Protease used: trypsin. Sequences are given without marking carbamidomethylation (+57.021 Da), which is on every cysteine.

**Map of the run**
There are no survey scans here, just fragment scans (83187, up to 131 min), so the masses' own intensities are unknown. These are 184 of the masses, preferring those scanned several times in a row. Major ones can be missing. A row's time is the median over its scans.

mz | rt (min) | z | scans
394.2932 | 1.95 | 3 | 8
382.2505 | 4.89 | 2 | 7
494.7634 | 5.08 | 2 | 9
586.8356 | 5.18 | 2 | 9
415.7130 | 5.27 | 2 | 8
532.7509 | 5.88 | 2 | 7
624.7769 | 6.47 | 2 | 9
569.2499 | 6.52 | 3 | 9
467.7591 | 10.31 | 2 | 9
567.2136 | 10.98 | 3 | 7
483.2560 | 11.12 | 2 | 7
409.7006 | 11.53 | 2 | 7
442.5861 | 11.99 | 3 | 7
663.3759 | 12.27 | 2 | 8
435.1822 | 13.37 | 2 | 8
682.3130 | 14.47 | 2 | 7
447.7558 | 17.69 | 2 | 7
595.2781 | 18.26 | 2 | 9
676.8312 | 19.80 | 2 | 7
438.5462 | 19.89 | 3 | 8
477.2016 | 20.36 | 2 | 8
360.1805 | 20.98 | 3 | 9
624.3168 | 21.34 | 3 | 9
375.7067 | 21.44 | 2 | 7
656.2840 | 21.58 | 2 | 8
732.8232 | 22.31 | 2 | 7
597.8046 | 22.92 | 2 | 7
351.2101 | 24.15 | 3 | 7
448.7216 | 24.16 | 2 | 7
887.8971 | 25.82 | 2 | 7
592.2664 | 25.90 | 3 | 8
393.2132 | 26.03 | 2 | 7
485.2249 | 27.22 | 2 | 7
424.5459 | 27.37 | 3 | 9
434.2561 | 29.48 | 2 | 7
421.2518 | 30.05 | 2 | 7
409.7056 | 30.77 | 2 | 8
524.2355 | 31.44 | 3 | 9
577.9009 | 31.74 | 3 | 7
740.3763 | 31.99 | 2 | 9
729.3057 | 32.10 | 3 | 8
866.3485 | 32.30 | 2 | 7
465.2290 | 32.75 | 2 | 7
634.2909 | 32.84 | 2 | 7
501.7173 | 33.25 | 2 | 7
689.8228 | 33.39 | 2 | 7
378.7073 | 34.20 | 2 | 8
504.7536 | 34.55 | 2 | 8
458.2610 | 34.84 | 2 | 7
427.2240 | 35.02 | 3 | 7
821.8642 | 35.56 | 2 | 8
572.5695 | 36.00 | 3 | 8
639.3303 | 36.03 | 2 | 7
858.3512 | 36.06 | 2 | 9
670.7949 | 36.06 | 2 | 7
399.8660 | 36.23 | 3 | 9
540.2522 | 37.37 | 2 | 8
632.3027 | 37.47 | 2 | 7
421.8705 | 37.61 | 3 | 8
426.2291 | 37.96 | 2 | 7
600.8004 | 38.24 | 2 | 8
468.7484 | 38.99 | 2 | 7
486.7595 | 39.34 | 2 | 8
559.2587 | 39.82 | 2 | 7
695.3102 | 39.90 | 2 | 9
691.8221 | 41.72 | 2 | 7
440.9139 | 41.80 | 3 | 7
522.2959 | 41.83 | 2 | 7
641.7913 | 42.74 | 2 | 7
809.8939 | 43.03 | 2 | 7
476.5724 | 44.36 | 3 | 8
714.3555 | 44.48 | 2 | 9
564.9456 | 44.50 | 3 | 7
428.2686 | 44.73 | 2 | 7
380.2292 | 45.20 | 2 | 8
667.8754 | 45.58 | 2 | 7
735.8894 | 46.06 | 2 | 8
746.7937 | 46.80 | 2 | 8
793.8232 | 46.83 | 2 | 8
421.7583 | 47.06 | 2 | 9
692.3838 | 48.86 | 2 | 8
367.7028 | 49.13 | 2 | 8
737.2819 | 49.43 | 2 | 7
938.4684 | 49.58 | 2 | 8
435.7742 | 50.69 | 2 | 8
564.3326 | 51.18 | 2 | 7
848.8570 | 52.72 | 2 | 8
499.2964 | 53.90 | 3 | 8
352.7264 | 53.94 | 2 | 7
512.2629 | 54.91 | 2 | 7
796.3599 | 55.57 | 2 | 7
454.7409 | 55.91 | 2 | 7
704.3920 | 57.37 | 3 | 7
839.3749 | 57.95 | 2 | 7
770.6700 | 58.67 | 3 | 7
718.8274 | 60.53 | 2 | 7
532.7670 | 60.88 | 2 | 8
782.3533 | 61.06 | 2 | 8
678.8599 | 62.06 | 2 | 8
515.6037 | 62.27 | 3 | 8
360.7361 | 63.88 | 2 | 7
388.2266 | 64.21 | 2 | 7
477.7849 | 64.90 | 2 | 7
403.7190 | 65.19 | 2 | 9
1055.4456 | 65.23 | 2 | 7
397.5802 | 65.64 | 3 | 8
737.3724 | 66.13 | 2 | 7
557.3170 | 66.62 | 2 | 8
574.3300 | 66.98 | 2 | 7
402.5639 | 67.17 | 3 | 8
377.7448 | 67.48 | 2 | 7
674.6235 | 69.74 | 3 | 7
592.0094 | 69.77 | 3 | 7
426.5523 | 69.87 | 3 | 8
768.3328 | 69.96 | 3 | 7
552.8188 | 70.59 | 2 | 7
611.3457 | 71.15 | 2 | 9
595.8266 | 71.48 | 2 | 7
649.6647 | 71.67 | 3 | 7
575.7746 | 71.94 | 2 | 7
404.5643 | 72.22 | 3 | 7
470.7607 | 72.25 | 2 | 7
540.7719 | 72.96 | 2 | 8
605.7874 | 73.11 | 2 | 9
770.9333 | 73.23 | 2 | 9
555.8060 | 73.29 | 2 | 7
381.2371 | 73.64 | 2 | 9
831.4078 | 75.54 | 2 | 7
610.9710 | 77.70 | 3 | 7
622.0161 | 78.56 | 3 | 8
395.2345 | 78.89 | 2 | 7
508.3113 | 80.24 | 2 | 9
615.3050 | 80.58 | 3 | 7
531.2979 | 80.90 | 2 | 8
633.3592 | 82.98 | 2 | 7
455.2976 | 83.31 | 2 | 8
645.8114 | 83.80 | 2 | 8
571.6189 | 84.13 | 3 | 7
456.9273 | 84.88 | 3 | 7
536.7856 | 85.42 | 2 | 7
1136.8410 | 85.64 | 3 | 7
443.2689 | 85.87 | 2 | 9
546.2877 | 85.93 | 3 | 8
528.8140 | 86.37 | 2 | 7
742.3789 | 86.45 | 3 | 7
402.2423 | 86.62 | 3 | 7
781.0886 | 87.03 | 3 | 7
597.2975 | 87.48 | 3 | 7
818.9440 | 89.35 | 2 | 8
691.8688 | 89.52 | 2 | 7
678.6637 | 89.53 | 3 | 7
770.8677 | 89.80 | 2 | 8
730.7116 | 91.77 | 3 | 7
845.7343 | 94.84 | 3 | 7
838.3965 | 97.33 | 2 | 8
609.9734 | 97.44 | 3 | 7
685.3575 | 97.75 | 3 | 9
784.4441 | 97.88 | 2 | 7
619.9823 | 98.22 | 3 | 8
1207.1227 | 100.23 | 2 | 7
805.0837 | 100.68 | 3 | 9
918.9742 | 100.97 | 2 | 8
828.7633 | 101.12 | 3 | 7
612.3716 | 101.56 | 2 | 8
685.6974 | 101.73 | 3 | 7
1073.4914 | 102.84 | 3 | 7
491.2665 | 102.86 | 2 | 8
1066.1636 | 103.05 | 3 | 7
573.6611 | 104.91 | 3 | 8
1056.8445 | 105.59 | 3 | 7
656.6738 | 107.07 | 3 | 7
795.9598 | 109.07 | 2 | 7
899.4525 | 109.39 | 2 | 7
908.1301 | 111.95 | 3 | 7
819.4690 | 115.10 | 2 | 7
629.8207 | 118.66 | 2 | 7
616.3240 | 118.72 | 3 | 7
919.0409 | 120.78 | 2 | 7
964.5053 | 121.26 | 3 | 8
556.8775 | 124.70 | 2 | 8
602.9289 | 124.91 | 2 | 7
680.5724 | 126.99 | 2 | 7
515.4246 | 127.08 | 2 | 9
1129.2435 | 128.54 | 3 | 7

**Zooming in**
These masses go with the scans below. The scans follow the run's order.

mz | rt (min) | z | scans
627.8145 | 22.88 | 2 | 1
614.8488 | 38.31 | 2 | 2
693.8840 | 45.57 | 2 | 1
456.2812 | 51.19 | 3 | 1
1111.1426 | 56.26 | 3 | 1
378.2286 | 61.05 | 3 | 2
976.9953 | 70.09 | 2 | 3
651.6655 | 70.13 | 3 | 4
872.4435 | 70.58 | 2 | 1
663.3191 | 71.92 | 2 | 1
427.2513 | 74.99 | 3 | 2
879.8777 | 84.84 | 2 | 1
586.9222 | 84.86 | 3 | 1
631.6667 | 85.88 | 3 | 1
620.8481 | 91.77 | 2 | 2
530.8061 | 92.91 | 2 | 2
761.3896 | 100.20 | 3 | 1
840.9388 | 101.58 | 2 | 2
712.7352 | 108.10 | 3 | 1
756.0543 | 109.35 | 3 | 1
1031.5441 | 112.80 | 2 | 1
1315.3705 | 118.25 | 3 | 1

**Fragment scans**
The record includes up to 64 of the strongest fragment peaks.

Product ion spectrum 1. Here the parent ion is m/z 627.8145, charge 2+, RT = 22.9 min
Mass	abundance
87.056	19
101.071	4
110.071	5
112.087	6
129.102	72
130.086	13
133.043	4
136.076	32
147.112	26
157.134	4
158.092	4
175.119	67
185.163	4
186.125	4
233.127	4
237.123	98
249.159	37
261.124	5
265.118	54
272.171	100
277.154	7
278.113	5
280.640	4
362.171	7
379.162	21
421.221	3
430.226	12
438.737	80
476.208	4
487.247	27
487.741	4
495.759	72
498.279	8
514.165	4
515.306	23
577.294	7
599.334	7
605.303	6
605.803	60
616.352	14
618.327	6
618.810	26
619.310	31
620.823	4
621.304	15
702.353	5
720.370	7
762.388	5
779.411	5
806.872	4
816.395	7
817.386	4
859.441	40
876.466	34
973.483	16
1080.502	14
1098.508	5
ID: TYNPYTPSRR, probability 99%
Interpreted peaks:
- 175.12: y(1)
- 515.31: y(4)
- 616.35: y(5)
- 779.41: y(6)
- 876.47: y(7)
- 438.74: y(7) 2+
- 495.76: y(8) 2+
- 577.29: y(9) 2+
- 265.12: b(2)
- 379.16: b(3)
- 476.21: b(4)
- 1080.50: b(9)
- 158.09: y(1)-NH3
- 498.28: y(4)-NH3
- 599.33: y(5)-NH3
- 762.39: y(6)-NH3
- 859.44: y(7)-NH3
- 430.23: y(7)-NH3 2+
- 973.48: y(8)-NH3
- 487.25: y(8)-NH3 2+
- 237.12: a(2)
- 618.81: parent-H2O 2+
- 619.31: parent-NH3 2+
- 233.13: internal-PY-CO
- 261.12: internal-PY
- 278.11: internal-YN
- 362.17: internal-PYT
- 702.35: internal-PYTPSR
- 87.06: imm N
- 112.09: imm R-NH3
- 136.08: imm Y

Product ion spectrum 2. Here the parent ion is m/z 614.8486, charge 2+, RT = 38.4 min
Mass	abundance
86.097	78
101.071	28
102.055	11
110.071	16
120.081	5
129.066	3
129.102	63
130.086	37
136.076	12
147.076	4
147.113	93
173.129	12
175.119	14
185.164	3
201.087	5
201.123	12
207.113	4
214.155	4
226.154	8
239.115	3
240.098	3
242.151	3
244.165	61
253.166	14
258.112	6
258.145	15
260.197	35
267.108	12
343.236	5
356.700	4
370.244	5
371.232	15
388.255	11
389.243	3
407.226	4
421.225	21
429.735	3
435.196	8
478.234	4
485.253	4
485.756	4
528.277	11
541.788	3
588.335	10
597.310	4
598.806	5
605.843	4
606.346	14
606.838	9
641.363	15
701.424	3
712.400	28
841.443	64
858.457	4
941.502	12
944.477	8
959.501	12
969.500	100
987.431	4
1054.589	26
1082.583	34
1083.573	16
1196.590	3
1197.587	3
ID: LREEIAEQIK, probability 99%
Interpreted peaks:
- 147.11: y(1)
- 260.20: y(2)
- 388.26: y(3)
- 588.34: y(5)
- 701.42: y(6)
- 959.50: y(8)
- 528.28: b(4)
- 641.36: b(5)
- 712.40: b(6)
- 356.70: b(6) 2+
- 841.44: b(7)
- 421.23: b(7) 2+
- 969.50: b(8)
- 485.25: b(8) 2+
- 1082.58: b(9)
- 129.10: y(1)-H2O
- 130.09: y(1)-NH3
- 370.24: y(3)-H2O
- 371.23: y(3)-NH3
- 407.23: y(7)-NH3 2+
- 941.50: y(8)-H2O
- 253.17: b(2)-NH3
- 1054.59: a(9)
- 605.84: parent-H2O 2+
- 201.09: internal-AE
- 214.16: internal-QI-CO
- 242.15: internal-QI
- 86.10: imm L/I
- 101.07: imm Q
- 102.06: imm E
- 485.76: b(8) 2+ isotope

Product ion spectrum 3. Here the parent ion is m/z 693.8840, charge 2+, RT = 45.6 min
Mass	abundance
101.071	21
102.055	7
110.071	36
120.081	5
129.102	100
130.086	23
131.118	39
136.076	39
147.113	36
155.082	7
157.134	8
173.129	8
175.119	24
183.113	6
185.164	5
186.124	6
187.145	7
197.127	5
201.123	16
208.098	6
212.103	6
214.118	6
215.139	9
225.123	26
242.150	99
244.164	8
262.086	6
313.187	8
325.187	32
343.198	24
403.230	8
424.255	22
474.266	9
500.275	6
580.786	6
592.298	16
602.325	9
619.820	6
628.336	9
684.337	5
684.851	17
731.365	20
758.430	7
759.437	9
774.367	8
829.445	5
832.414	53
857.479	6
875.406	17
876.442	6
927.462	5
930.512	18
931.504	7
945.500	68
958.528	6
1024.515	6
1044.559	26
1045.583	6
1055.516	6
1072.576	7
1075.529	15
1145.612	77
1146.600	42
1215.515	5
ID: IQTVITEQANAAK, probability 99%
Interpreted peaks:
- 147.11: y(1)
- 403.23: y(4)
- 474.27: y(5)
- 602.33: y(6)
- 731.37: y(7)
- 832.41: y(8)
- 945.50: y(9)
- 1044.56: y(10)
- 1145.61: y(11)
- 242.15: b(2)
- 343.20: b(3)
- 129.10: y(1)-H2O
- 130.09: y(1)-NH3
- 201.12: y(2)-NH3
- 628.34: y(12)-H2O 2+
- 225.12: b(2)-NH3
- 325.19: b(3)-H2O
- 424.26: b(4)-H2O
- 187.15: internal-IT-CO
- 197.13: internal-IT-H2O
- 215.14: internal-IT
- 101.07: imm Q
- 102.06: imm E

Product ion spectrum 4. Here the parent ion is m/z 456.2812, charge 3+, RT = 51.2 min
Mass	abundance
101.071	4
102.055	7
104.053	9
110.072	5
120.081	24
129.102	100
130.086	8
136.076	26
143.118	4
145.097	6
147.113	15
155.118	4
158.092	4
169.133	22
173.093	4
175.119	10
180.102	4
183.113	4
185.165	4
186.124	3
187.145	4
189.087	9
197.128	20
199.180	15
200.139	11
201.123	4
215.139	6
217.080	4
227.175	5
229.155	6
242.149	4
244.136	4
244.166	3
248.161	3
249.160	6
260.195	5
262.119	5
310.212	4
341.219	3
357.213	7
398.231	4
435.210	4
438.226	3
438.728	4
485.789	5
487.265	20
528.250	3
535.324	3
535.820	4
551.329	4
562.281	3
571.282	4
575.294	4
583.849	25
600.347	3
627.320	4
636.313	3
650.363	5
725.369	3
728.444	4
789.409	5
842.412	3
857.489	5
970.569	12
ID: AKPVIEKLPGWK with an M+1 precursor, probability 99%
Interpreted peaks:
- 147.11: y(1)
- 487.27: y(4)
- 244.14: y(4) 2+
- 600.35: y(5)
- 728.44: y(6)
- 857.49: y(7)
- 970.57: y(8)
- 485.79: y(8) 2+
- 535.32: y(9) 2+
- 583.85: y(10) 2+
- 200.14: b(2)
- 129.10: y(1)-H2O
- 130.09: y(1)-NH3
- 183.11: b(2)-NH3
- 310.21: internal-PVI
- 102.06: imm E

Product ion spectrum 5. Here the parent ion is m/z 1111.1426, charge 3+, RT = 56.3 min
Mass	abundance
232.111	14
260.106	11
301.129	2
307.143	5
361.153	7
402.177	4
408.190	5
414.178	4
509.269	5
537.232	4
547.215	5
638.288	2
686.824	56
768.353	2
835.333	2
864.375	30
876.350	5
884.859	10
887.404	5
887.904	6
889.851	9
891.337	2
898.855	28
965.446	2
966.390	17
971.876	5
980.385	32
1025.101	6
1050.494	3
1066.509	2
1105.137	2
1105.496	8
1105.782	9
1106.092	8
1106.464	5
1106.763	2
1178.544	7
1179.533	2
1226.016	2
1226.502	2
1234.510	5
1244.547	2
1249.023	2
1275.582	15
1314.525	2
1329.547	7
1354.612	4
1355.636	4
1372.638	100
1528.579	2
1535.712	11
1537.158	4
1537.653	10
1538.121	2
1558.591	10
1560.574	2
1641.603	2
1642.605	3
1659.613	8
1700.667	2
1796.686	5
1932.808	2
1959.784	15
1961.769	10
ID: CVTADKCGCYVEDTHYPPGASVPTEETCK, probability 99%
Interpreted peaks:
- 307.14: y(2)
- 408.19: y(3)
- 537.23: y(4)
- 864.38: y(7)
- 1178.54: y(11)
- 1275.58: y(12)
- 638.29: y(12) 2+
- 1372.64: y(13)
- 686.82: y(13) 2+
- 1535.71: y(14)
- 768.35: y(14) 2+
- 887.40: y(16) 2+
- 1249.02: y(22) 2+
- 260.11: b(2)
- 361.15: b(3)
- 547.22: b(5)
- 835.33: b(7)
- 1314.53: b(11)
- 1558.59: b(13)
- 1796.69: b(15)
- 898.86: b(15) 2+
- 1959.78: b(16)
- 980.39: b(16) 2+
- 1234.51: b(22) 2+
- 1354.61: y(13)-H2O
- 414.18: b(4)-H2O
- 1642.61: b(14)-NH3
- 889.85: b(15)-H2O 2+
- 971.88: b(16)-NH3 2+
- 1226.02: b(22)-NH3 2+
- 232.11: a(2)
- 1105.14: parent-H2O 3+
- 301.13: internal-HY
- 402.18: internal-THY
- 509.27: internal-PPGASV
- 887.90: y(16) 2+ isotope

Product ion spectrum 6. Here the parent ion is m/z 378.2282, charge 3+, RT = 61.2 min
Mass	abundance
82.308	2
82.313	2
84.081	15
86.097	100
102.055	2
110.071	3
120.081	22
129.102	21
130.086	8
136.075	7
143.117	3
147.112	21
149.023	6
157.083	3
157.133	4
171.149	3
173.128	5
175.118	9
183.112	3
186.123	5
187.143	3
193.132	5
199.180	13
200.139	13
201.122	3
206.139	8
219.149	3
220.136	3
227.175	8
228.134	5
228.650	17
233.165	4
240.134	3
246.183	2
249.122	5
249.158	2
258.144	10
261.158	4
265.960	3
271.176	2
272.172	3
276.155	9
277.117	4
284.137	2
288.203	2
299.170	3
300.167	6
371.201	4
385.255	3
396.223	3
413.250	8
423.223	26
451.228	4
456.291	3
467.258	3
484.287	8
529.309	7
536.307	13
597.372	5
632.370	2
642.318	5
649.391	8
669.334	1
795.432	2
ID: GKNIALIFEK, probability 65%; GKNIALLFEK, probability 30%
The I/L forms fit the peaks equally well.
Interpreted peaks under the best match:
- 147.11: y(1)
- 276.16: y(2)
- 423.22: y(3)
- 536.31: y(4)
- 649.39: y(5)
- 186.12: b(2)
- 300.17: b(3)
- 413.25: b(4)
- 484.29: b(5)
- 597.37: b(6)
- 129.10: y(1)-H2O
- 130.09: y(1)-NH3
- 258.14: y(2)-H2O
- 632.37: y(5)-NH3
- 396.22: b(4)-NH3
- 467.26: b(5)-NH3
- 272.17: a(3)
- 385.26: a(4)
- 456.29: a(5)
- 199.18: internal-LI-CO
- 200.14: internal-NI-CO
- 227.18: internal-LI
- 228.13: internal-NI
- 233.17: internal-IF-CO
- 249.12: internal-FE-CO
- 261.16: internal-IF
- 277.12: internal-FE
- 299.17: internal-NIA
- 84.08: imm K-NH3
- 86.10: imm L/I
- 102.06: imm E
- 120.08: imm F

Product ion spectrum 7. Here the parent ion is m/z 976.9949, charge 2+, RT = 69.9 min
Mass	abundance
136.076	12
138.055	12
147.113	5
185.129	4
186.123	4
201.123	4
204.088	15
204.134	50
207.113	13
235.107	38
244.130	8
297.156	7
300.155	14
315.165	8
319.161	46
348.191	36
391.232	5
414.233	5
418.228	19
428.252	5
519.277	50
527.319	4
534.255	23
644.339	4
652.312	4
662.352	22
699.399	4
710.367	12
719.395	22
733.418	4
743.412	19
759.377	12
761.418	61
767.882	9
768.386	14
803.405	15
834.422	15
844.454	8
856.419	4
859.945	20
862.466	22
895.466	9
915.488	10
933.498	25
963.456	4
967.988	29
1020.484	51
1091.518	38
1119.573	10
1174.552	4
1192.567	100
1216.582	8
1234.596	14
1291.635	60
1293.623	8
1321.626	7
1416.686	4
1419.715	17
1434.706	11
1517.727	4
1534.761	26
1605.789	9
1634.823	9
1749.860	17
ID: YALADKVTAGEDSITVDGK, probability 99%
Interpreted peaks:
- 147.11: y(1)
- 204.13: y(2)
- 319.16: y(3)
- 418.23: y(4)
- 519.28: y(5)
- 719.40: y(7)
- 834.42: y(8)
- 963.46: y(9)
- 1020.48: y(10)
- 1091.52: y(11)
- 1192.57: y(12)
- 1291.64: y(13)
- 1419.72: y(14)
- 710.37: y(14) 2+
- 1534.76: y(15)
- 767.88: y(15) 2+
- 1605.79: y(16)
- 803.41: y(16) 2+
- 859.95: y(17) 2+
- 895.47: y(18) 2+
- 235.11: b(2)
- 348.19: b(3)
- 534.26: b(5)
- 662.35: b(6)
- 761.42: b(7)
- 862.47: b(8)
- 933.50: b(9)
- 1119.57: b(11)
- 1234.60: b(12)
- 1321.63: b(13)
- 1434.71: b(14)
- 768.39: b(15) 2+
- 1634.82: b(16)
- 1749.86: b(17)
- 186.12: y(2)-H2O
- 1174.55: y(12)-H2O
- 644.34: b(6)-H2O
- 743.41: b(7)-H2O
- 844.45: b(8)-H2O
- 915.49: b(9)-H2O
- 1216.58: b(12)-H2O
- 652.31: b(13)-H2O 2+
- 1416.69: b(14)-H2O
- 1517.73: b(15)-H2O
- 759.38: b(15)-H2O 2+
- 207.11: a(2)
- 1293.62: a(13)
- 967.99: parent-H2O 2+
- 185.13: internal-AL
- 201.12: internal-VT
- 244.13: internal-DK
- 300.16: internal-LAD
- 315.17: internal-ADK
- 414.23: internal-ADKV
- 428.25: internal-LADK
- 136.08: imm Y

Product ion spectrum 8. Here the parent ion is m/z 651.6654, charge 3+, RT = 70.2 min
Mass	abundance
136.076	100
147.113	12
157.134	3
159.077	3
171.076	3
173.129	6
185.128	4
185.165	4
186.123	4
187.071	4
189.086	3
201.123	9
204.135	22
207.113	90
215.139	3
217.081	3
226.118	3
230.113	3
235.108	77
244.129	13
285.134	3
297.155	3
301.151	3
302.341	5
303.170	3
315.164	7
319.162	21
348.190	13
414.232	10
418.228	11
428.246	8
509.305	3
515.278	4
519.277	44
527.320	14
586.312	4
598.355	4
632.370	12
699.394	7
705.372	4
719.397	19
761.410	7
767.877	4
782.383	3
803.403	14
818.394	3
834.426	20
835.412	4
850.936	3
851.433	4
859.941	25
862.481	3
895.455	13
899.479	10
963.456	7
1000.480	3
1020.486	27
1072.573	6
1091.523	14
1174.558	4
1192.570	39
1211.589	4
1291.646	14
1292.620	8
The same neutral mass as scan 7, in a different charge state and at about the same time. The peaks in common include scan 7's y(10), y(11), y(12), y(13), y(15) 2+, y(16) 2+, y(17) 2+ and y(18) 2+.
ID: YALADKVTAGEDSITVDGK, probability 99%
Interpreted peaks:
- 147.11: y(1)
- 204.14: y(2)
- 319.16: y(3)
- 418.23: y(4)
- 519.28: y(5)
- 632.37: y(6)
- 719.40: y(7)
- 834.43: y(8)
- 963.46: y(9)
- 1020.49: y(10)
- 1091.52: y(11)
- 1192.57: y(12)
- 1291.65: y(13)
- 767.88: y(15) 2+
- 803.40: y(16) 2+
- 859.94: y(17) 2+
- 895.46: y(18) 2+
- 235.11: b(2)
- 348.19: b(3)
- 761.41: b(7)
- 862.48: b(8)
- 186.12: y(2)-H2O
- 301.15: y(3)-H2O
- 1174.56: y(12)-H2O
- 850.94: y(17)-H2O 2+
- 851.43: y(17)-NH3 2+
- 207.11: a(2)
- 157.13: internal-AL-CO
- 159.08: internal-AD-CO
- 173.13: internal-VT-CO
- 185.13: internal-AL
- 187.07: internal-AD
- 201.12: internal-VT
- 215.14: internal-IT
- 230.11: internal-TAG
- 244.13: internal-DK
- 315.16: internal-ADK
- 414.23: internal-ADKV
- 136.08: imm Y

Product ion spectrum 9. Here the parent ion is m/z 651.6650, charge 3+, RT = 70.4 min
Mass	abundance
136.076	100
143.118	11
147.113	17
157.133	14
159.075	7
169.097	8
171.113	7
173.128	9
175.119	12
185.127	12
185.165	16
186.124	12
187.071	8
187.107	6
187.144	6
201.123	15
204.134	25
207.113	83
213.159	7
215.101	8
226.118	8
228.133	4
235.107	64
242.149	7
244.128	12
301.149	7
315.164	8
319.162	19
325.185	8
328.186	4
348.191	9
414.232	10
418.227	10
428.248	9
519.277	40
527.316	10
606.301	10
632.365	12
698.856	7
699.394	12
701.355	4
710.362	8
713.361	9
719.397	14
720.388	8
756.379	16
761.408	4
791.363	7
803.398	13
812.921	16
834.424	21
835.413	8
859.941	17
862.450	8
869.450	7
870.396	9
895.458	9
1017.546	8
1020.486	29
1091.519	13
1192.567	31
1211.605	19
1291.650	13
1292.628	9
The same precursor as scan 8 and at about the same time. Recurring here: that scan's y(8), y(10), y(11), y(12), y(13), y(16) 2+, y(17) 2+ and y(18) 2+.
ID: YALADKVTAGEDSITVDGK, probability 99%
Interpreted peaks:
- 147.11: y(1)
- 204.13: y(2)
- 319.16: y(3)
- 418.23: y(4)
- 519.28: y(5)
- 632.37: y(6)
- 719.40: y(7)
- 834.42: y(8)
- 1020.49: y(10)
- 1091.52: y(11)
- 1192.57: y(12)
- 1291.65: y(13)
- 710.36: y(14) 2+
- 803.40: y(16) 2+
- 859.94: y(17) 2+
- 895.46: y(18) 2+
- 235.11: b(2)
- 348.19: b(3)
- 761.41: b(7)
- 862.45: b(8)
- 186.12: y(2)-H2O
- 187.11: y(2)-NH3
- 301.15: y(3)-H2O
- 701.36: y(14)-H2O 2+
- 207.11: a(2)
- 157.13: internal-AL-CO
- 159.08: internal-AD-CO
- 173.13: internal-VT-CO
- 185.13: internal-AL
- 187.07: internal-AD
- 201.12: internal-VT
- 215.10: internal-VD
- 244.13: internal-DK
- 315.16: internal-ADK
- 414.23: internal-ADKV
- 428.25: internal-LADK
- 136.08: imm Y

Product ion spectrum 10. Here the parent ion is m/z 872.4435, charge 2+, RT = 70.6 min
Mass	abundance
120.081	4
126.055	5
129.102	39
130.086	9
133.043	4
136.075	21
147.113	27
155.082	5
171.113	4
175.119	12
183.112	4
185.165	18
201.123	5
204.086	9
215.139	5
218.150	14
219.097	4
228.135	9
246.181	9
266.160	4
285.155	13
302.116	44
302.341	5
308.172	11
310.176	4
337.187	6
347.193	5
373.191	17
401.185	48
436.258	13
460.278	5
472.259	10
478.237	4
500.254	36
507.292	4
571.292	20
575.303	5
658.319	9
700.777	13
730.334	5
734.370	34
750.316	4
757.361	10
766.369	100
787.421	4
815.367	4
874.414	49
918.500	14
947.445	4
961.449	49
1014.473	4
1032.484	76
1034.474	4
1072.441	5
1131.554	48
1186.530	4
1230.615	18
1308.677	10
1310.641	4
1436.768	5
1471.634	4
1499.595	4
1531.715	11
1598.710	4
ID: VIPGM[Oxidation]VVASPSDDIEAK, probability 98%
Interpreted peaks:
- 147.11: y(1)
- 218.15: y(2)
- 347.19: y(3)
- 460.28: y(4)
- 575.30: y(5)
- 874.41: y(8)
- 961.45: y(9)
- 1032.48: y(10)
- 1131.55: y(11)
- 1230.62: y(12)
- 766.37: y(15) 2+
- 129.10: y(1)-H2O
- 130.09: y(1)-NH3
- 201.12: y(2)-NH3
- 1014.47: y(10)-H2O
- 734.37: y(15)-CH4SO 2+
- 757.36: y(15)-H2O 2+
- 185.17: a(2)
- 155.08: internal-PG
- 171.11: internal-VA
- 302.12: internal-PGM[Oxidation]
- 401.19: internal-PGM[Oxidation]V
- 500.25: internal-PGM[Oxidation]VV
- 571.29: internal-PGM[Oxidation]VVA

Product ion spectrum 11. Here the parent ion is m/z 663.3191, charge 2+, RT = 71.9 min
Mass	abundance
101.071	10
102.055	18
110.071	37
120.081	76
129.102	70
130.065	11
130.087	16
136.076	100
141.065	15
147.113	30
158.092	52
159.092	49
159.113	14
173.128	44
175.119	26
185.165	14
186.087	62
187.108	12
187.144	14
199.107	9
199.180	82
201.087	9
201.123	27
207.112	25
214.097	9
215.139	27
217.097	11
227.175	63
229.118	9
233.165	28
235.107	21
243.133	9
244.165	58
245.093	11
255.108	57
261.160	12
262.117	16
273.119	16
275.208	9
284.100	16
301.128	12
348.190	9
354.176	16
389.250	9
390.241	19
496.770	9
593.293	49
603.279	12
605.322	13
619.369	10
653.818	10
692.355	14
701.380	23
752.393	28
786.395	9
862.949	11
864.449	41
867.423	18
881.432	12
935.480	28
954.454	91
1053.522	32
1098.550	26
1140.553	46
ID: NASVSDFSELTR, probability 99%
Interpreted peaks:
- 175.12: y(1)
- 389.25: y(3)
- 605.32: y(5)
- 752.39: y(6)
- 867.42: y(7)
- 954.45: y(8)
- 1053.52: y(9)
- 1140.55: y(10)
- 186.09: b(2)
- 273.12: b(3)
- 255.11: b(3)-H2O
- 354.18: b(4)-H2O
- 158.09: a(2)
- 102.06: imm E
- 120.08: imm F

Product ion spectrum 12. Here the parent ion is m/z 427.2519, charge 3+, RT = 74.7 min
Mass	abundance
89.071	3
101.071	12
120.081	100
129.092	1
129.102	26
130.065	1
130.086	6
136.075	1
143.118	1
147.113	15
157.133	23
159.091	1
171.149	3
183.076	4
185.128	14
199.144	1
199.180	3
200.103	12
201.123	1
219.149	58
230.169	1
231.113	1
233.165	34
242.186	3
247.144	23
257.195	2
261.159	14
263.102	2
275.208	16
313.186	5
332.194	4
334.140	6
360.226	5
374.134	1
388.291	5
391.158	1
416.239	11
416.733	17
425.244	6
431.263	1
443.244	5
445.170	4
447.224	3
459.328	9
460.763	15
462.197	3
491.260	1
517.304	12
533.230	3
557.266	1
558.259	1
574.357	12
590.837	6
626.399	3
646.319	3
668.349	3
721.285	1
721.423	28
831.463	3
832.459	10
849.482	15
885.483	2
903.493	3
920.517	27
ID: VFLAQFDAIKK, probability 99%
Interpreted peaks:
- 147.11: y(1)
- 275.21: y(2)
- 388.29: y(3)
- 459.33: y(4)
- 230.17: y(4) 2+
- 574.36: y(5)
- 721.42: y(6)
- 849.48: y(7)
- 425.24: y(7) 2+
- 920.52: y(8)
- 460.76: y(8) 2+
- 517.30: y(9) 2+
- 590.84: y(10) 2+
- 247.14: b(2)
- 360.23: b(3)
- 431.26: b(4)
- 129.10: y(1)-H2O
- 130.09: y(1)-NH3
- 257.20: y(2)-H2O
- 831.46: y(7)-H2O
- 832.46: y(7)-NH3
- 416.24: y(7)-H2O 2+
- 416.73: y(7)-NH3 2+
- 903.49: y(8)-NH3
- 219.15: a(2)
- 157.13: internal-LA-CO
- 185.13: internal-LA
- 200.10: internal-AQ
- 233.17: internal-FL-CO
- 242.19: internal-IK
- 261.16: internal-FL
- 263.10: internal-FD
- 313.19: internal-LAQ
- 332.19: internal-FLA
- 334.14: internal-FDA
- 391.16: internal-QFD
- 447.22: internal-FDAI
- 462.20: internal-AQFD
- 101.07: imm Q
- 120.08: imm F

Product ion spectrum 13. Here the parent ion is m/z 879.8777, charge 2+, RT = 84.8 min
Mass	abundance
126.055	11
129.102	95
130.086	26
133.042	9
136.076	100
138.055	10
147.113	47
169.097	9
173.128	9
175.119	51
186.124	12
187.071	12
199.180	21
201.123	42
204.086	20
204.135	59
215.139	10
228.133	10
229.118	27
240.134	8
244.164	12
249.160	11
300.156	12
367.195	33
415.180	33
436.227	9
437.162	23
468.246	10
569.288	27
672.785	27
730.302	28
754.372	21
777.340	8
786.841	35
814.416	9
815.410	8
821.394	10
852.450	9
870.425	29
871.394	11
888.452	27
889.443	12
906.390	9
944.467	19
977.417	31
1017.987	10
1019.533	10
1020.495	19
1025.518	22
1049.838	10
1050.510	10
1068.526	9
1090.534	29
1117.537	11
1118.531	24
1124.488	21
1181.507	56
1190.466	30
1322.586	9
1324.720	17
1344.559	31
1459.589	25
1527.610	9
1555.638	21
ID: ADIDYGFAEADTTYGK and a sodium ion in place of a proton (+21.982 Da), position not fixed by the fragments, probability 90%
Interpreted peaks:
- 147.11: y(1)
- 204.14: y(2)
- 367.20: y(3)
- 468.25: y(4)
- 569.29: y(5)
- 777.34: y(7)
- 906.39: y(8)
- 977.42: y(9)
- 1124.49: y(10)
- 1181.51: y(11)
- 1344.56: y(12)
- 672.79: y(12) 2+
- 1459.59: y(13)
- 730.30: y(13) 2+
- 786.84: y(14) 2+
- 187.07: b(2)
- 300.16: b(3)
- 415.18: b(4)
- 1190.47: b(11)
- 1555.64: b(14)
- 129.10: y(1)-H2O
- 130.09: y(1)-NH3
- 186.12: y(2)-H2O
- 201.12: internal-DI-CO
- 229.12: internal-DI
- 136.08: imm Y

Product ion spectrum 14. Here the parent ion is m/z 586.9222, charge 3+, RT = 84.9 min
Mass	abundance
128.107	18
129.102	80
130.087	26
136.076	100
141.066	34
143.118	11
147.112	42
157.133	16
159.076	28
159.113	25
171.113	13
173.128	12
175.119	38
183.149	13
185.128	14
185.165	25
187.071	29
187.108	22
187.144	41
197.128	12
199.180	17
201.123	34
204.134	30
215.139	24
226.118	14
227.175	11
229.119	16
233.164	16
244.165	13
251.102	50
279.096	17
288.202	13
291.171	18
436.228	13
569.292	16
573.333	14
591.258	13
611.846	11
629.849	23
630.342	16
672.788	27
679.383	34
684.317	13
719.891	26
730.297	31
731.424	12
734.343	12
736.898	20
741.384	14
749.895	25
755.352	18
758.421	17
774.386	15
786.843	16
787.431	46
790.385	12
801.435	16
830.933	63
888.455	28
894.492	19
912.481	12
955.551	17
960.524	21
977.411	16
Same neutral mass as scan 13, in a different charge state and at about the same time. A modification may sit on another residue here, which would move the fragments between the two sites. Recurring here: scan 13's b(2), y(1), y(2), y(5), y(9), y(12) 2+, y(13) 2+ and y(14) 2+.
ID: ADIDYGFAEADTTYGK + a sodium ion in place of a proton (+21.982 Da) (site open), probability 90%
Interpreted peaks:
- 147.11: y(1)
- 204.13: y(2)
- 569.29: y(5)
- 684.32: y(6)
- 755.35: y(7)
- 977.41: y(9)
- 591.26: y(11) 2+
- 672.79: y(12) 2+
- 730.30: y(13) 2+
- 786.84: y(14) 2+
- 187.07: b(2)
- 129.10: y(1)-H2O
- 130.09: y(1)-NH3
- 187.11: y(2)-NH3
- 159.08: a(2)
- 136.08: imm Y

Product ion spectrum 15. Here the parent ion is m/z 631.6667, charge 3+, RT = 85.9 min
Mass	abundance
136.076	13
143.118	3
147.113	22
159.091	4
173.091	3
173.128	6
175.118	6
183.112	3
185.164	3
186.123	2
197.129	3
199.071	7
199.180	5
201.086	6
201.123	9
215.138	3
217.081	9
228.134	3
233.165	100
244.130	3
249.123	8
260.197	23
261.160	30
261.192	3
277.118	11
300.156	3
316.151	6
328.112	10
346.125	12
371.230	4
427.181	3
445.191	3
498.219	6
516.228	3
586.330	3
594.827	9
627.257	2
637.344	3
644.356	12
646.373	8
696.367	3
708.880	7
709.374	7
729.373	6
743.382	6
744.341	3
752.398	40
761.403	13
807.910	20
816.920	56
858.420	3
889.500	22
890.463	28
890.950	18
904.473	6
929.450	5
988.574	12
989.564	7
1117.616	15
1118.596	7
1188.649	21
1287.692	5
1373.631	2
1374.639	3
ID: LFESEVAEVKDGTVEIK, probability 99%
Interpreted peaks:
- 147.11: y(1)
- 260.20: y(2)
- 646.37: y(6)
- 761.40: y(7)
- 889.50: y(8)
- 988.57: y(9)
- 1117.62: y(10)
- 1188.65: y(11)
- 594.83: y(11) 2+
- 644.36: y(12) 2+
- 708.88: y(13) 2+
- 752.40: y(14) 2+
- 816.92: y(15) 2+
- 890.46: y(16) 2+
- 261.16: b(2)
- 371.23: y(3)-H2O
- 807.91: y(15)-H2O 2+
- 233.17: a(2)
- 173.09: internal-AE-CO
- 173.13: internal-TV-CO
- 183.11: internal-TV-H2O
- 199.07: internal-ES-H2O
- 201.09: internal-AE
- 201.12: internal-TV
- 217.08: internal-ES
- 244.13: internal-KD
- 249.12: internal-FE-CO
- 277.12: internal-FE
- 300.16: internal-EVA
- 316.15: internal-SEV
- 328.11: internal-ESE-H2O
- 346.13: internal-ESE
- 445.19: internal-ESEV

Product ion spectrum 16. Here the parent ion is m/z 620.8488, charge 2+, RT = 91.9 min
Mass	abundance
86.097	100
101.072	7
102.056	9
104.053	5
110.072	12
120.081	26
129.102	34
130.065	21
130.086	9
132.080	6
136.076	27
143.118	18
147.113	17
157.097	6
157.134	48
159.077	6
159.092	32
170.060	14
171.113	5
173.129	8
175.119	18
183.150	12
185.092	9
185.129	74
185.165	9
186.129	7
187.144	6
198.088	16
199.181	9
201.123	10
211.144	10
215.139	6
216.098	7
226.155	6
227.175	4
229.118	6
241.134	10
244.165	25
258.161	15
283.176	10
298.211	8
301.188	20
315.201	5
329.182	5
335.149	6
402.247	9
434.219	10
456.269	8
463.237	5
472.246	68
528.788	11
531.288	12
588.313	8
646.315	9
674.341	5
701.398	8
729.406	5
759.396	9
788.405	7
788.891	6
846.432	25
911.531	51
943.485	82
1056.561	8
ID: AILPSLDNIER, probability 99%
Interpreted peaks:
- 175.12: y(1)
- 531.29: y(4)
- 646.32: y(5)
- 759.40: y(6)
- 846.43: y(7)
- 943.49: y(8)
- 472.25: y(8) 2+
- 1056.56: y(9)
- 528.79: y(9) 2+
- 185.13: b(2)
- 298.21: b(3)
- 463.24: y(8)-H2O 2+
- 157.13: a(2)
- 157.10: internal-PS-CO
- 173.13: internal-SL-CO
- 183.15: internal-LP-CO
- 185.09: internal-PS
- 199.18: internal-IL-CO
- 201.12: internal-SL
- 211.14: internal-LP
- 227.18: internal-IL
- 229.12: internal-LD
- 86.10: imm L/I
- 102.06: imm E

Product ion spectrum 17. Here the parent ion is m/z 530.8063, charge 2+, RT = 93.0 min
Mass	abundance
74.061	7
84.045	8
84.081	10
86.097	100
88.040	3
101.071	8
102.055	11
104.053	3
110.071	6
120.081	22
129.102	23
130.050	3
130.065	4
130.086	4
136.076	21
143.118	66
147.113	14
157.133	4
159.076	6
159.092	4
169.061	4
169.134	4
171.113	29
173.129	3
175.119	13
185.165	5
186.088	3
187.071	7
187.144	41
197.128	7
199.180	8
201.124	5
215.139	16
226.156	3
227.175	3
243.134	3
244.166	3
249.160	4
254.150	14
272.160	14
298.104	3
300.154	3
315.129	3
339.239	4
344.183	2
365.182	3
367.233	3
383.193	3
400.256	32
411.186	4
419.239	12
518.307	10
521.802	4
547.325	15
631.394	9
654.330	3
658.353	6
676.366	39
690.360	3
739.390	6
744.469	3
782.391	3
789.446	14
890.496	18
ID: GITIEFPGVK, probability 99%
Interpreted peaks:
- 147.11: y(1)
- 400.26: y(4)
- 547.33: y(5)
- 676.37: y(6)
- 789.45: y(7)
- 890.50: y(8)
- 171.11: b(2)
- 272.16: b(3)
- 129.10: y(1)-H2O
- 130.09: y(1)-NH3
- 658.35: y(6)-H2O
- 254.15: b(3)-H2O
- 367.23: b(4)-H2O
- 143.12: a(2)
- 244.17: a(3)
- 521.80: parent-H2O 2+
- 187.14: internal-IT-CO
- 197.13: internal-IT-H2O
- 215.14: internal-IT
- 243.13: internal-IE
- 344.18: internal-TIE
- 74.06: imm T
- 84.05: imm E-H2O
- 84.08: imm K-NH3
- 86.10: imm L/I
- 102.06: imm E
- 120.08: imm F

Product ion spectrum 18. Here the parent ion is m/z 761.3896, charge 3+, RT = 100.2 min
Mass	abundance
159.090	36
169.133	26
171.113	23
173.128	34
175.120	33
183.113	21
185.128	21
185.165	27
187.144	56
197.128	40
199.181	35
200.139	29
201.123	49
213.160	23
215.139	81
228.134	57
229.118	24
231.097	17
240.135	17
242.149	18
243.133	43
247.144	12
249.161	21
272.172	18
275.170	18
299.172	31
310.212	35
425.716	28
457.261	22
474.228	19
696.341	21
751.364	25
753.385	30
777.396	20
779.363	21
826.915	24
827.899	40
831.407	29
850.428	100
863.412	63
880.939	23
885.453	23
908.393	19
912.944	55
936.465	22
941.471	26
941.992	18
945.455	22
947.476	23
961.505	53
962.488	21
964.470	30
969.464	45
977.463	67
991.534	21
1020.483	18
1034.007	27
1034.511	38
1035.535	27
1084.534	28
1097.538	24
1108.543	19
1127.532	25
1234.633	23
ID: LTIEVAAEDLEKAM[Oxidation]QNAYQK with an M+1 precursor, probability 99%
Interpreted peaks:
- 275.17: y(2)
- 751.36: y(6)
- 969.46: y(8)
- 1097.54: y(9)
- 827.90: y(14) 2+
- 863.41: y(15) 2+
- 912.94: y(16) 2+
- 977.46: y(17) 2+
- 1034.01: y(18) 2+
- 1084.53: y(19) 2+
- 215.14: b(2)
- 457.26: b(4)
- 831.41: y(15)-CH4SO 2+
- 880.94: y(16)-CH4SO 2+
- 197.13: b(2)-H2O
- 310.21: b(3)-H2O
- 187.14: a(2)
- 242.15: internal-VAA
- 1034.51: y(18) 2+ isotope

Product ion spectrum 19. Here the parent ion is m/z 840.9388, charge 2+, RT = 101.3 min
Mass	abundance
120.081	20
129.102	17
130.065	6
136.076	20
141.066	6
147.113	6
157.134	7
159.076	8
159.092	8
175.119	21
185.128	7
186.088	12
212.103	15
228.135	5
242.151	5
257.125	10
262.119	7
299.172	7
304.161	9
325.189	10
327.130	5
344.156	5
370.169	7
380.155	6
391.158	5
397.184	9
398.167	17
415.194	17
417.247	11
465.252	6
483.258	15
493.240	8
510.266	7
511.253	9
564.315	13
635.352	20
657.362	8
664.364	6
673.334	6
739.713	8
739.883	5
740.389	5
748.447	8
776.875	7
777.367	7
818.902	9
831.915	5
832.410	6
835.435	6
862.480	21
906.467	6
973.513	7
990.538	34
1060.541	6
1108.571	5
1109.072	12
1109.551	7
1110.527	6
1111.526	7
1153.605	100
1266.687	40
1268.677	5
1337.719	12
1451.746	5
ID: GTANAIYQNIAFIER, probability 99%
Interpreted peaks:
- 175.12: y(1)
- 304.16: y(2)
- 417.25: y(3)
- 564.32: y(4)
- 635.35: y(5)
- 862.48: y(7)
- 990.54: y(8)
- 1153.61: y(9)
- 1266.69: y(10)
- 1337.72: y(11)
- 159.08: b(2)
- 344.16: b(4)
- 415.19: b(5)
- 973.51: y(8)-NH3
- 141.07: b(2)-H2O
- 212.10: b(3)-H2O
- 327.13: b(4)-NH3
- 397.18: b(5)-H2O
- 398.17: b(5)-NH3
- 510.27: b(6)-H2O
- 511.25: b(6)-NH3
- 673.33: b(7)-H2O
- 157.13: internal-AI-CO
- 185.13: internal-AI
- 186.09: internal-AN
- 228.14: internal-NI
- 257.13: internal-ANA
- 299.17: internal-NAI
- 120.08: imm F
- 136.08: imm Y

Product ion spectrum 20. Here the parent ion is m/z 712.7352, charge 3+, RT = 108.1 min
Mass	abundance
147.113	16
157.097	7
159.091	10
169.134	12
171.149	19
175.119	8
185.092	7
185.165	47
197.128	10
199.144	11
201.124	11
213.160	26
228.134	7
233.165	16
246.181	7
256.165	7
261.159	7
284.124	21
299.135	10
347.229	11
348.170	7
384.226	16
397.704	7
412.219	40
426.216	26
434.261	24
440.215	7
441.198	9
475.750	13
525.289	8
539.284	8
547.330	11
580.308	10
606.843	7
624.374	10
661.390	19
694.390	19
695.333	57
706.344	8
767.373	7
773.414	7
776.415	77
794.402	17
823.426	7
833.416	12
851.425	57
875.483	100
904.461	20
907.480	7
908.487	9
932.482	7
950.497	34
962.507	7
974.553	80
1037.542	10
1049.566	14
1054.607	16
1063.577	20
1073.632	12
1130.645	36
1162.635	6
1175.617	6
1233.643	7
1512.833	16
ID: IVPSGGLPADVGVVVDNISTVK, probability 99%
Interpreted peaks:
- 147.11: y(1)
- 246.18: y(2)
- 347.23: y(3)
- 434.26: y(4)
- 661.39: y(6)
- 776.42: y(7)
- 875.48: y(8)
- 974.55: y(9)
- 1073.63: y(10)
- 1130.65: y(11)
- 1512.83: y(15)
- 213.16: b(2)
- 624.37: b(7)
- 907.48: b(10)
- 1063.58: b(12)
- 1162.64: b(13)
- 606.84: y(12)-NH3 2+
- 185.17: a(2)
- 157.10: internal-VG
- 169.13: internal-VP-CO
- 171.15: internal-VV-CO
- 185.09: internal-PS
- 197.13: internal-VP
- 199.14: internal-VV
- 201.12: internal-IS
- 228.13: internal-NI
- 256.17: internal-VGV
- 284.12: internal-PAD
- 299.14: internal-PSGG
- 412.22: internal-PSGGL
- 440.22: internal-PADVG
- 539.28: internal-PADVGV

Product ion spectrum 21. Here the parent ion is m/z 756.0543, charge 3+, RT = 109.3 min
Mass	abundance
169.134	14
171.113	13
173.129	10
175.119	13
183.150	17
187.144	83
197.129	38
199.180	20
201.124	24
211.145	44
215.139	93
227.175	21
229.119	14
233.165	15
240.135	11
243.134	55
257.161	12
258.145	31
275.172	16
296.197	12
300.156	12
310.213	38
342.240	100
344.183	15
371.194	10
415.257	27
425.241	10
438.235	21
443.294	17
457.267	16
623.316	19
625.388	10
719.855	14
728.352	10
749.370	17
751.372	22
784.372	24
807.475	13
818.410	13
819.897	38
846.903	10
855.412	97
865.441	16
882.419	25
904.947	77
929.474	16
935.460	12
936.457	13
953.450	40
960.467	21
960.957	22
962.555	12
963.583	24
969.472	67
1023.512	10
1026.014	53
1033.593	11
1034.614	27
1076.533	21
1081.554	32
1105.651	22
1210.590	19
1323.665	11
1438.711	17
ID: LTIEVAAEDLEKAMQNAYQK with an M+1 precursor, probability 99%
Interpreted peaks:
- 275.17: y(2)
- 438.24: y(3)
- 623.32: y(5)
- 751.37: y(6)
- 882.42: y(7)
- 953.45: y(8)
- 1081.55: y(9)
- 1210.59: y(10)
- 1323.67: y(11)
- 1438.71: y(12)
- 719.86: y(12) 2+
- 784.37: y(13) 2+
- 819.90: y(14) 2+
- 855.41: y(15) 2+
- 904.95: y(16) 2+
- 969.47: y(17) 2+
- 1026.01: y(18) 2+
- 1076.53: y(19) 2+
- 215.14: b(2)
- 457.27: b(4)
- 257.16: y(2)-H2O
- 258.15: y(2)-NH3
- 846.90: y(15)-NH3 2+
- 960.47: y(17)-H2O 2+
- 960.96: y(17)-NH3 2+
- 197.13: b(2)-H2O
- 310.21: b(3)-H2O
- 749.37: b(14)-NH3 2+
- 187.14: a(2)
- 171.11: internal-VA
- 201.12: internal-EV-CO
- 229.12: internal-EV
- 243.13: internal-IE
- 300.16: internal-EVA
- 344.18: internal-TIE
- 371.19: internal-EVAA

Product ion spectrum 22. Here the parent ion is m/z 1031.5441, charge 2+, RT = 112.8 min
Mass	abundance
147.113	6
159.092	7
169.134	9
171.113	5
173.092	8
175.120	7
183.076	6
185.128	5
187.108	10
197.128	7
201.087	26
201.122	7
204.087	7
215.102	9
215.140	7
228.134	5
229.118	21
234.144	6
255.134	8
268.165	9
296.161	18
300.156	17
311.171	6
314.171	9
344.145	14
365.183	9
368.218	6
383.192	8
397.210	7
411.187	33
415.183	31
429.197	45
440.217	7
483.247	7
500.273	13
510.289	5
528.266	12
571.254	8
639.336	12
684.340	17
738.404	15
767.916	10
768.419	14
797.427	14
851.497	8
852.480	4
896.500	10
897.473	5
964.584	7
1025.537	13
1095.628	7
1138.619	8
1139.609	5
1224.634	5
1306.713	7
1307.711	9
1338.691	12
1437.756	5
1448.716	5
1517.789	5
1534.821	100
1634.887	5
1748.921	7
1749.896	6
ID: EAIDVPVNEMLIVELYSK, probability 99%
Interpreted peaks:
- 147.11: y(1)
- 234.14: y(2)
- 397.21: y(3)
- 510.29: y(4)
- 639.34: y(5)
- 738.40: y(6)
- 851.50: y(7)
- 964.58: y(8)
- 1095.63: y(9)
- 1224.63: y(10)
- 1338.69: y(11)
- 1437.76: y(12)
- 1534.82: y(13)
- 767.92: y(13) 2+
- 1748.92: y(15)
- 201.09: b(2)
- 314.17: b(3)
- 429.20: b(4)
- 528.27: b(5)
- 1517.79: y(13)-NH3
- 183.08: b(2)-H2O
- 296.16: b(3)-H2O
- 411.19: b(4)-H2O
- 173.09: a(2)
- 500.27: a(5)
- 169.13: internal-VP-CO
- 185.13: internal-AI
- 187.11: internal-DV-CO
- 197.13: internal-VP
- 201.12: internal-ID-CO
- 215.10: internal-DV
- 229.12: internal-ID
- 300.16: internal-AID
- 311.17: internal-PVN
- 440.22: internal-PVNE
- 571.25: internal-PVNEM
- 684.34: internal-PVNEML
- 768.42: y(13) 2+ isotope

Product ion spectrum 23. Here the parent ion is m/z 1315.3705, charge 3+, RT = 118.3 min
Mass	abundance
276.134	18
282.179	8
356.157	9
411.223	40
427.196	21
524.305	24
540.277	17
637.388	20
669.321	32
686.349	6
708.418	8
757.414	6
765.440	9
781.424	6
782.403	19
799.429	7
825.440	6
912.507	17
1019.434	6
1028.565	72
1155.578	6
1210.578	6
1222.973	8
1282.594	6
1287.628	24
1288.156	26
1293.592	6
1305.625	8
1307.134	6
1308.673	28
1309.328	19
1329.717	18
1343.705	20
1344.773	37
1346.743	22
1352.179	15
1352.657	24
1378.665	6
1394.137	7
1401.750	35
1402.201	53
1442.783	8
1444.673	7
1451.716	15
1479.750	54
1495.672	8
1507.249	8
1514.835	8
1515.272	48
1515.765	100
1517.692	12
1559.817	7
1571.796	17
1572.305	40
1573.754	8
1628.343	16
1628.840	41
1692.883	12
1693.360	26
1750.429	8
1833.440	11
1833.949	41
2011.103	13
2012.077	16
ID: QFPALELIAGVVEGN[Deamidated]YNDQAGIQALSTIPSREELLGK with an M+2 precursor, probability 45%; QFPALELIAGVVEGNYN[Deamidated]DQAGIQALSTIPSREELLGK with an M+2 precursor, probability 30%; QFPALELIAGVVEGNYNDQAGIQ[Deamidated]ALSTIPSREELLGK with an M+2 precursor, probability 10%; QFPALELIAGVVEGNYNDQ[Deamidated]AGIQALSTIPSREELLGK with an M+2 precursor, probability 5%
Interpreted peaks under the best match:
- 1028.57: y(9)
- 1329.72: y(12)
- 757.41: y(14) 2+
- 2011.10: y(19)
- 1288.16: y(24) 2+
- 1352.66: y(25) 2+
- 1402.20: y(26) 2+
- 1451.72: y(27) 2+
- 1515.77: y(29) 2+
- 1572.31: y(30) 2+
- 1628.84: y(31) 2+
- 1693.36: y(32) 2+
- 1833.95: y(35) 2+
- 1222.97: y(35) 3+
- 276.13: b(2)
- 686.35: b(6)
- 799.43: b(7)
- 912.51: b(8)
- 1507.25: y(29)-NH3 2+
- 356.16: b(3)-NH3
- 427.20: b(4)-NH3
- 540.28: b(5)-NH3
- 669.32: b(6)-NH3
- 781.42: b(7)-H2O
- 782.40: b(7)-NH3
- 1308.67: parent-H2O 3+
- 282.18: internal-PAL
- 411.22: internal-PALE
- 524.31: internal-PALEL
- 637.39: internal-PALELI

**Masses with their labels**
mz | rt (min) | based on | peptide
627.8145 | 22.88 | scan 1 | TYNPYTPSRR
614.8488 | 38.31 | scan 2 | LREEIAEQIK
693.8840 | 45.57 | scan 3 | IQTVITEQANAAK
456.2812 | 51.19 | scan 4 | AKPVIEKLPGWK with an M+1 precursor
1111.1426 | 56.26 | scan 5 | CVTADKCGCYVEDTHYPPGASVPTEETCK
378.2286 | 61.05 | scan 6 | GKNIALIFEK (I or L uncertain)
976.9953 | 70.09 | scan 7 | YALADKVTAGEDSITVDGK
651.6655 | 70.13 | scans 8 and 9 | YALADKVTAGEDSITVDGK
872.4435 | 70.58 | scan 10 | VIPGM[Oxidation]VVASPSDDIEAK
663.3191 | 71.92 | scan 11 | NASVSDFSELTR
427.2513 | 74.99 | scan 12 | VFLAQFDAIKK
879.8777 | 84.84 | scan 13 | ADIDYGFAEADTTYGK + a sodium ion in place of a proton (+21.982 Da) (site open)
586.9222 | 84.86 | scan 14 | ADIDYGFAEADTTYGK with a sodium ion in place of a proton (+21.982 Da) (unlocalised)
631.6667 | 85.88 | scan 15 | LFESEVAEVKDGTVEIK
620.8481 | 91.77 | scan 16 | AILPSLDNIER
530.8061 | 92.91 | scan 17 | GITIEFPGVK
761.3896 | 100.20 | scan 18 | LTIEVAAEDLEKAM[Oxidation]QNAYQK with an M+1 precursor
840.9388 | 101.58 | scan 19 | GTANAIYQNIAFIER
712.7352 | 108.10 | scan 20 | IVPSGGLPADVGVVVDNISTVK
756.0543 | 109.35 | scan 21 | LTIEVAAEDLEKAMQNAYQK with an M+1 precursor
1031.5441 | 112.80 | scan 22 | EAIDVPVNEMLIVELYSK
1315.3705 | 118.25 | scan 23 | QFPALELIAGVVEGN[Deamidated]YNDQAGIQALSTIPSREELLGK with an M+2 precursor (uncertain)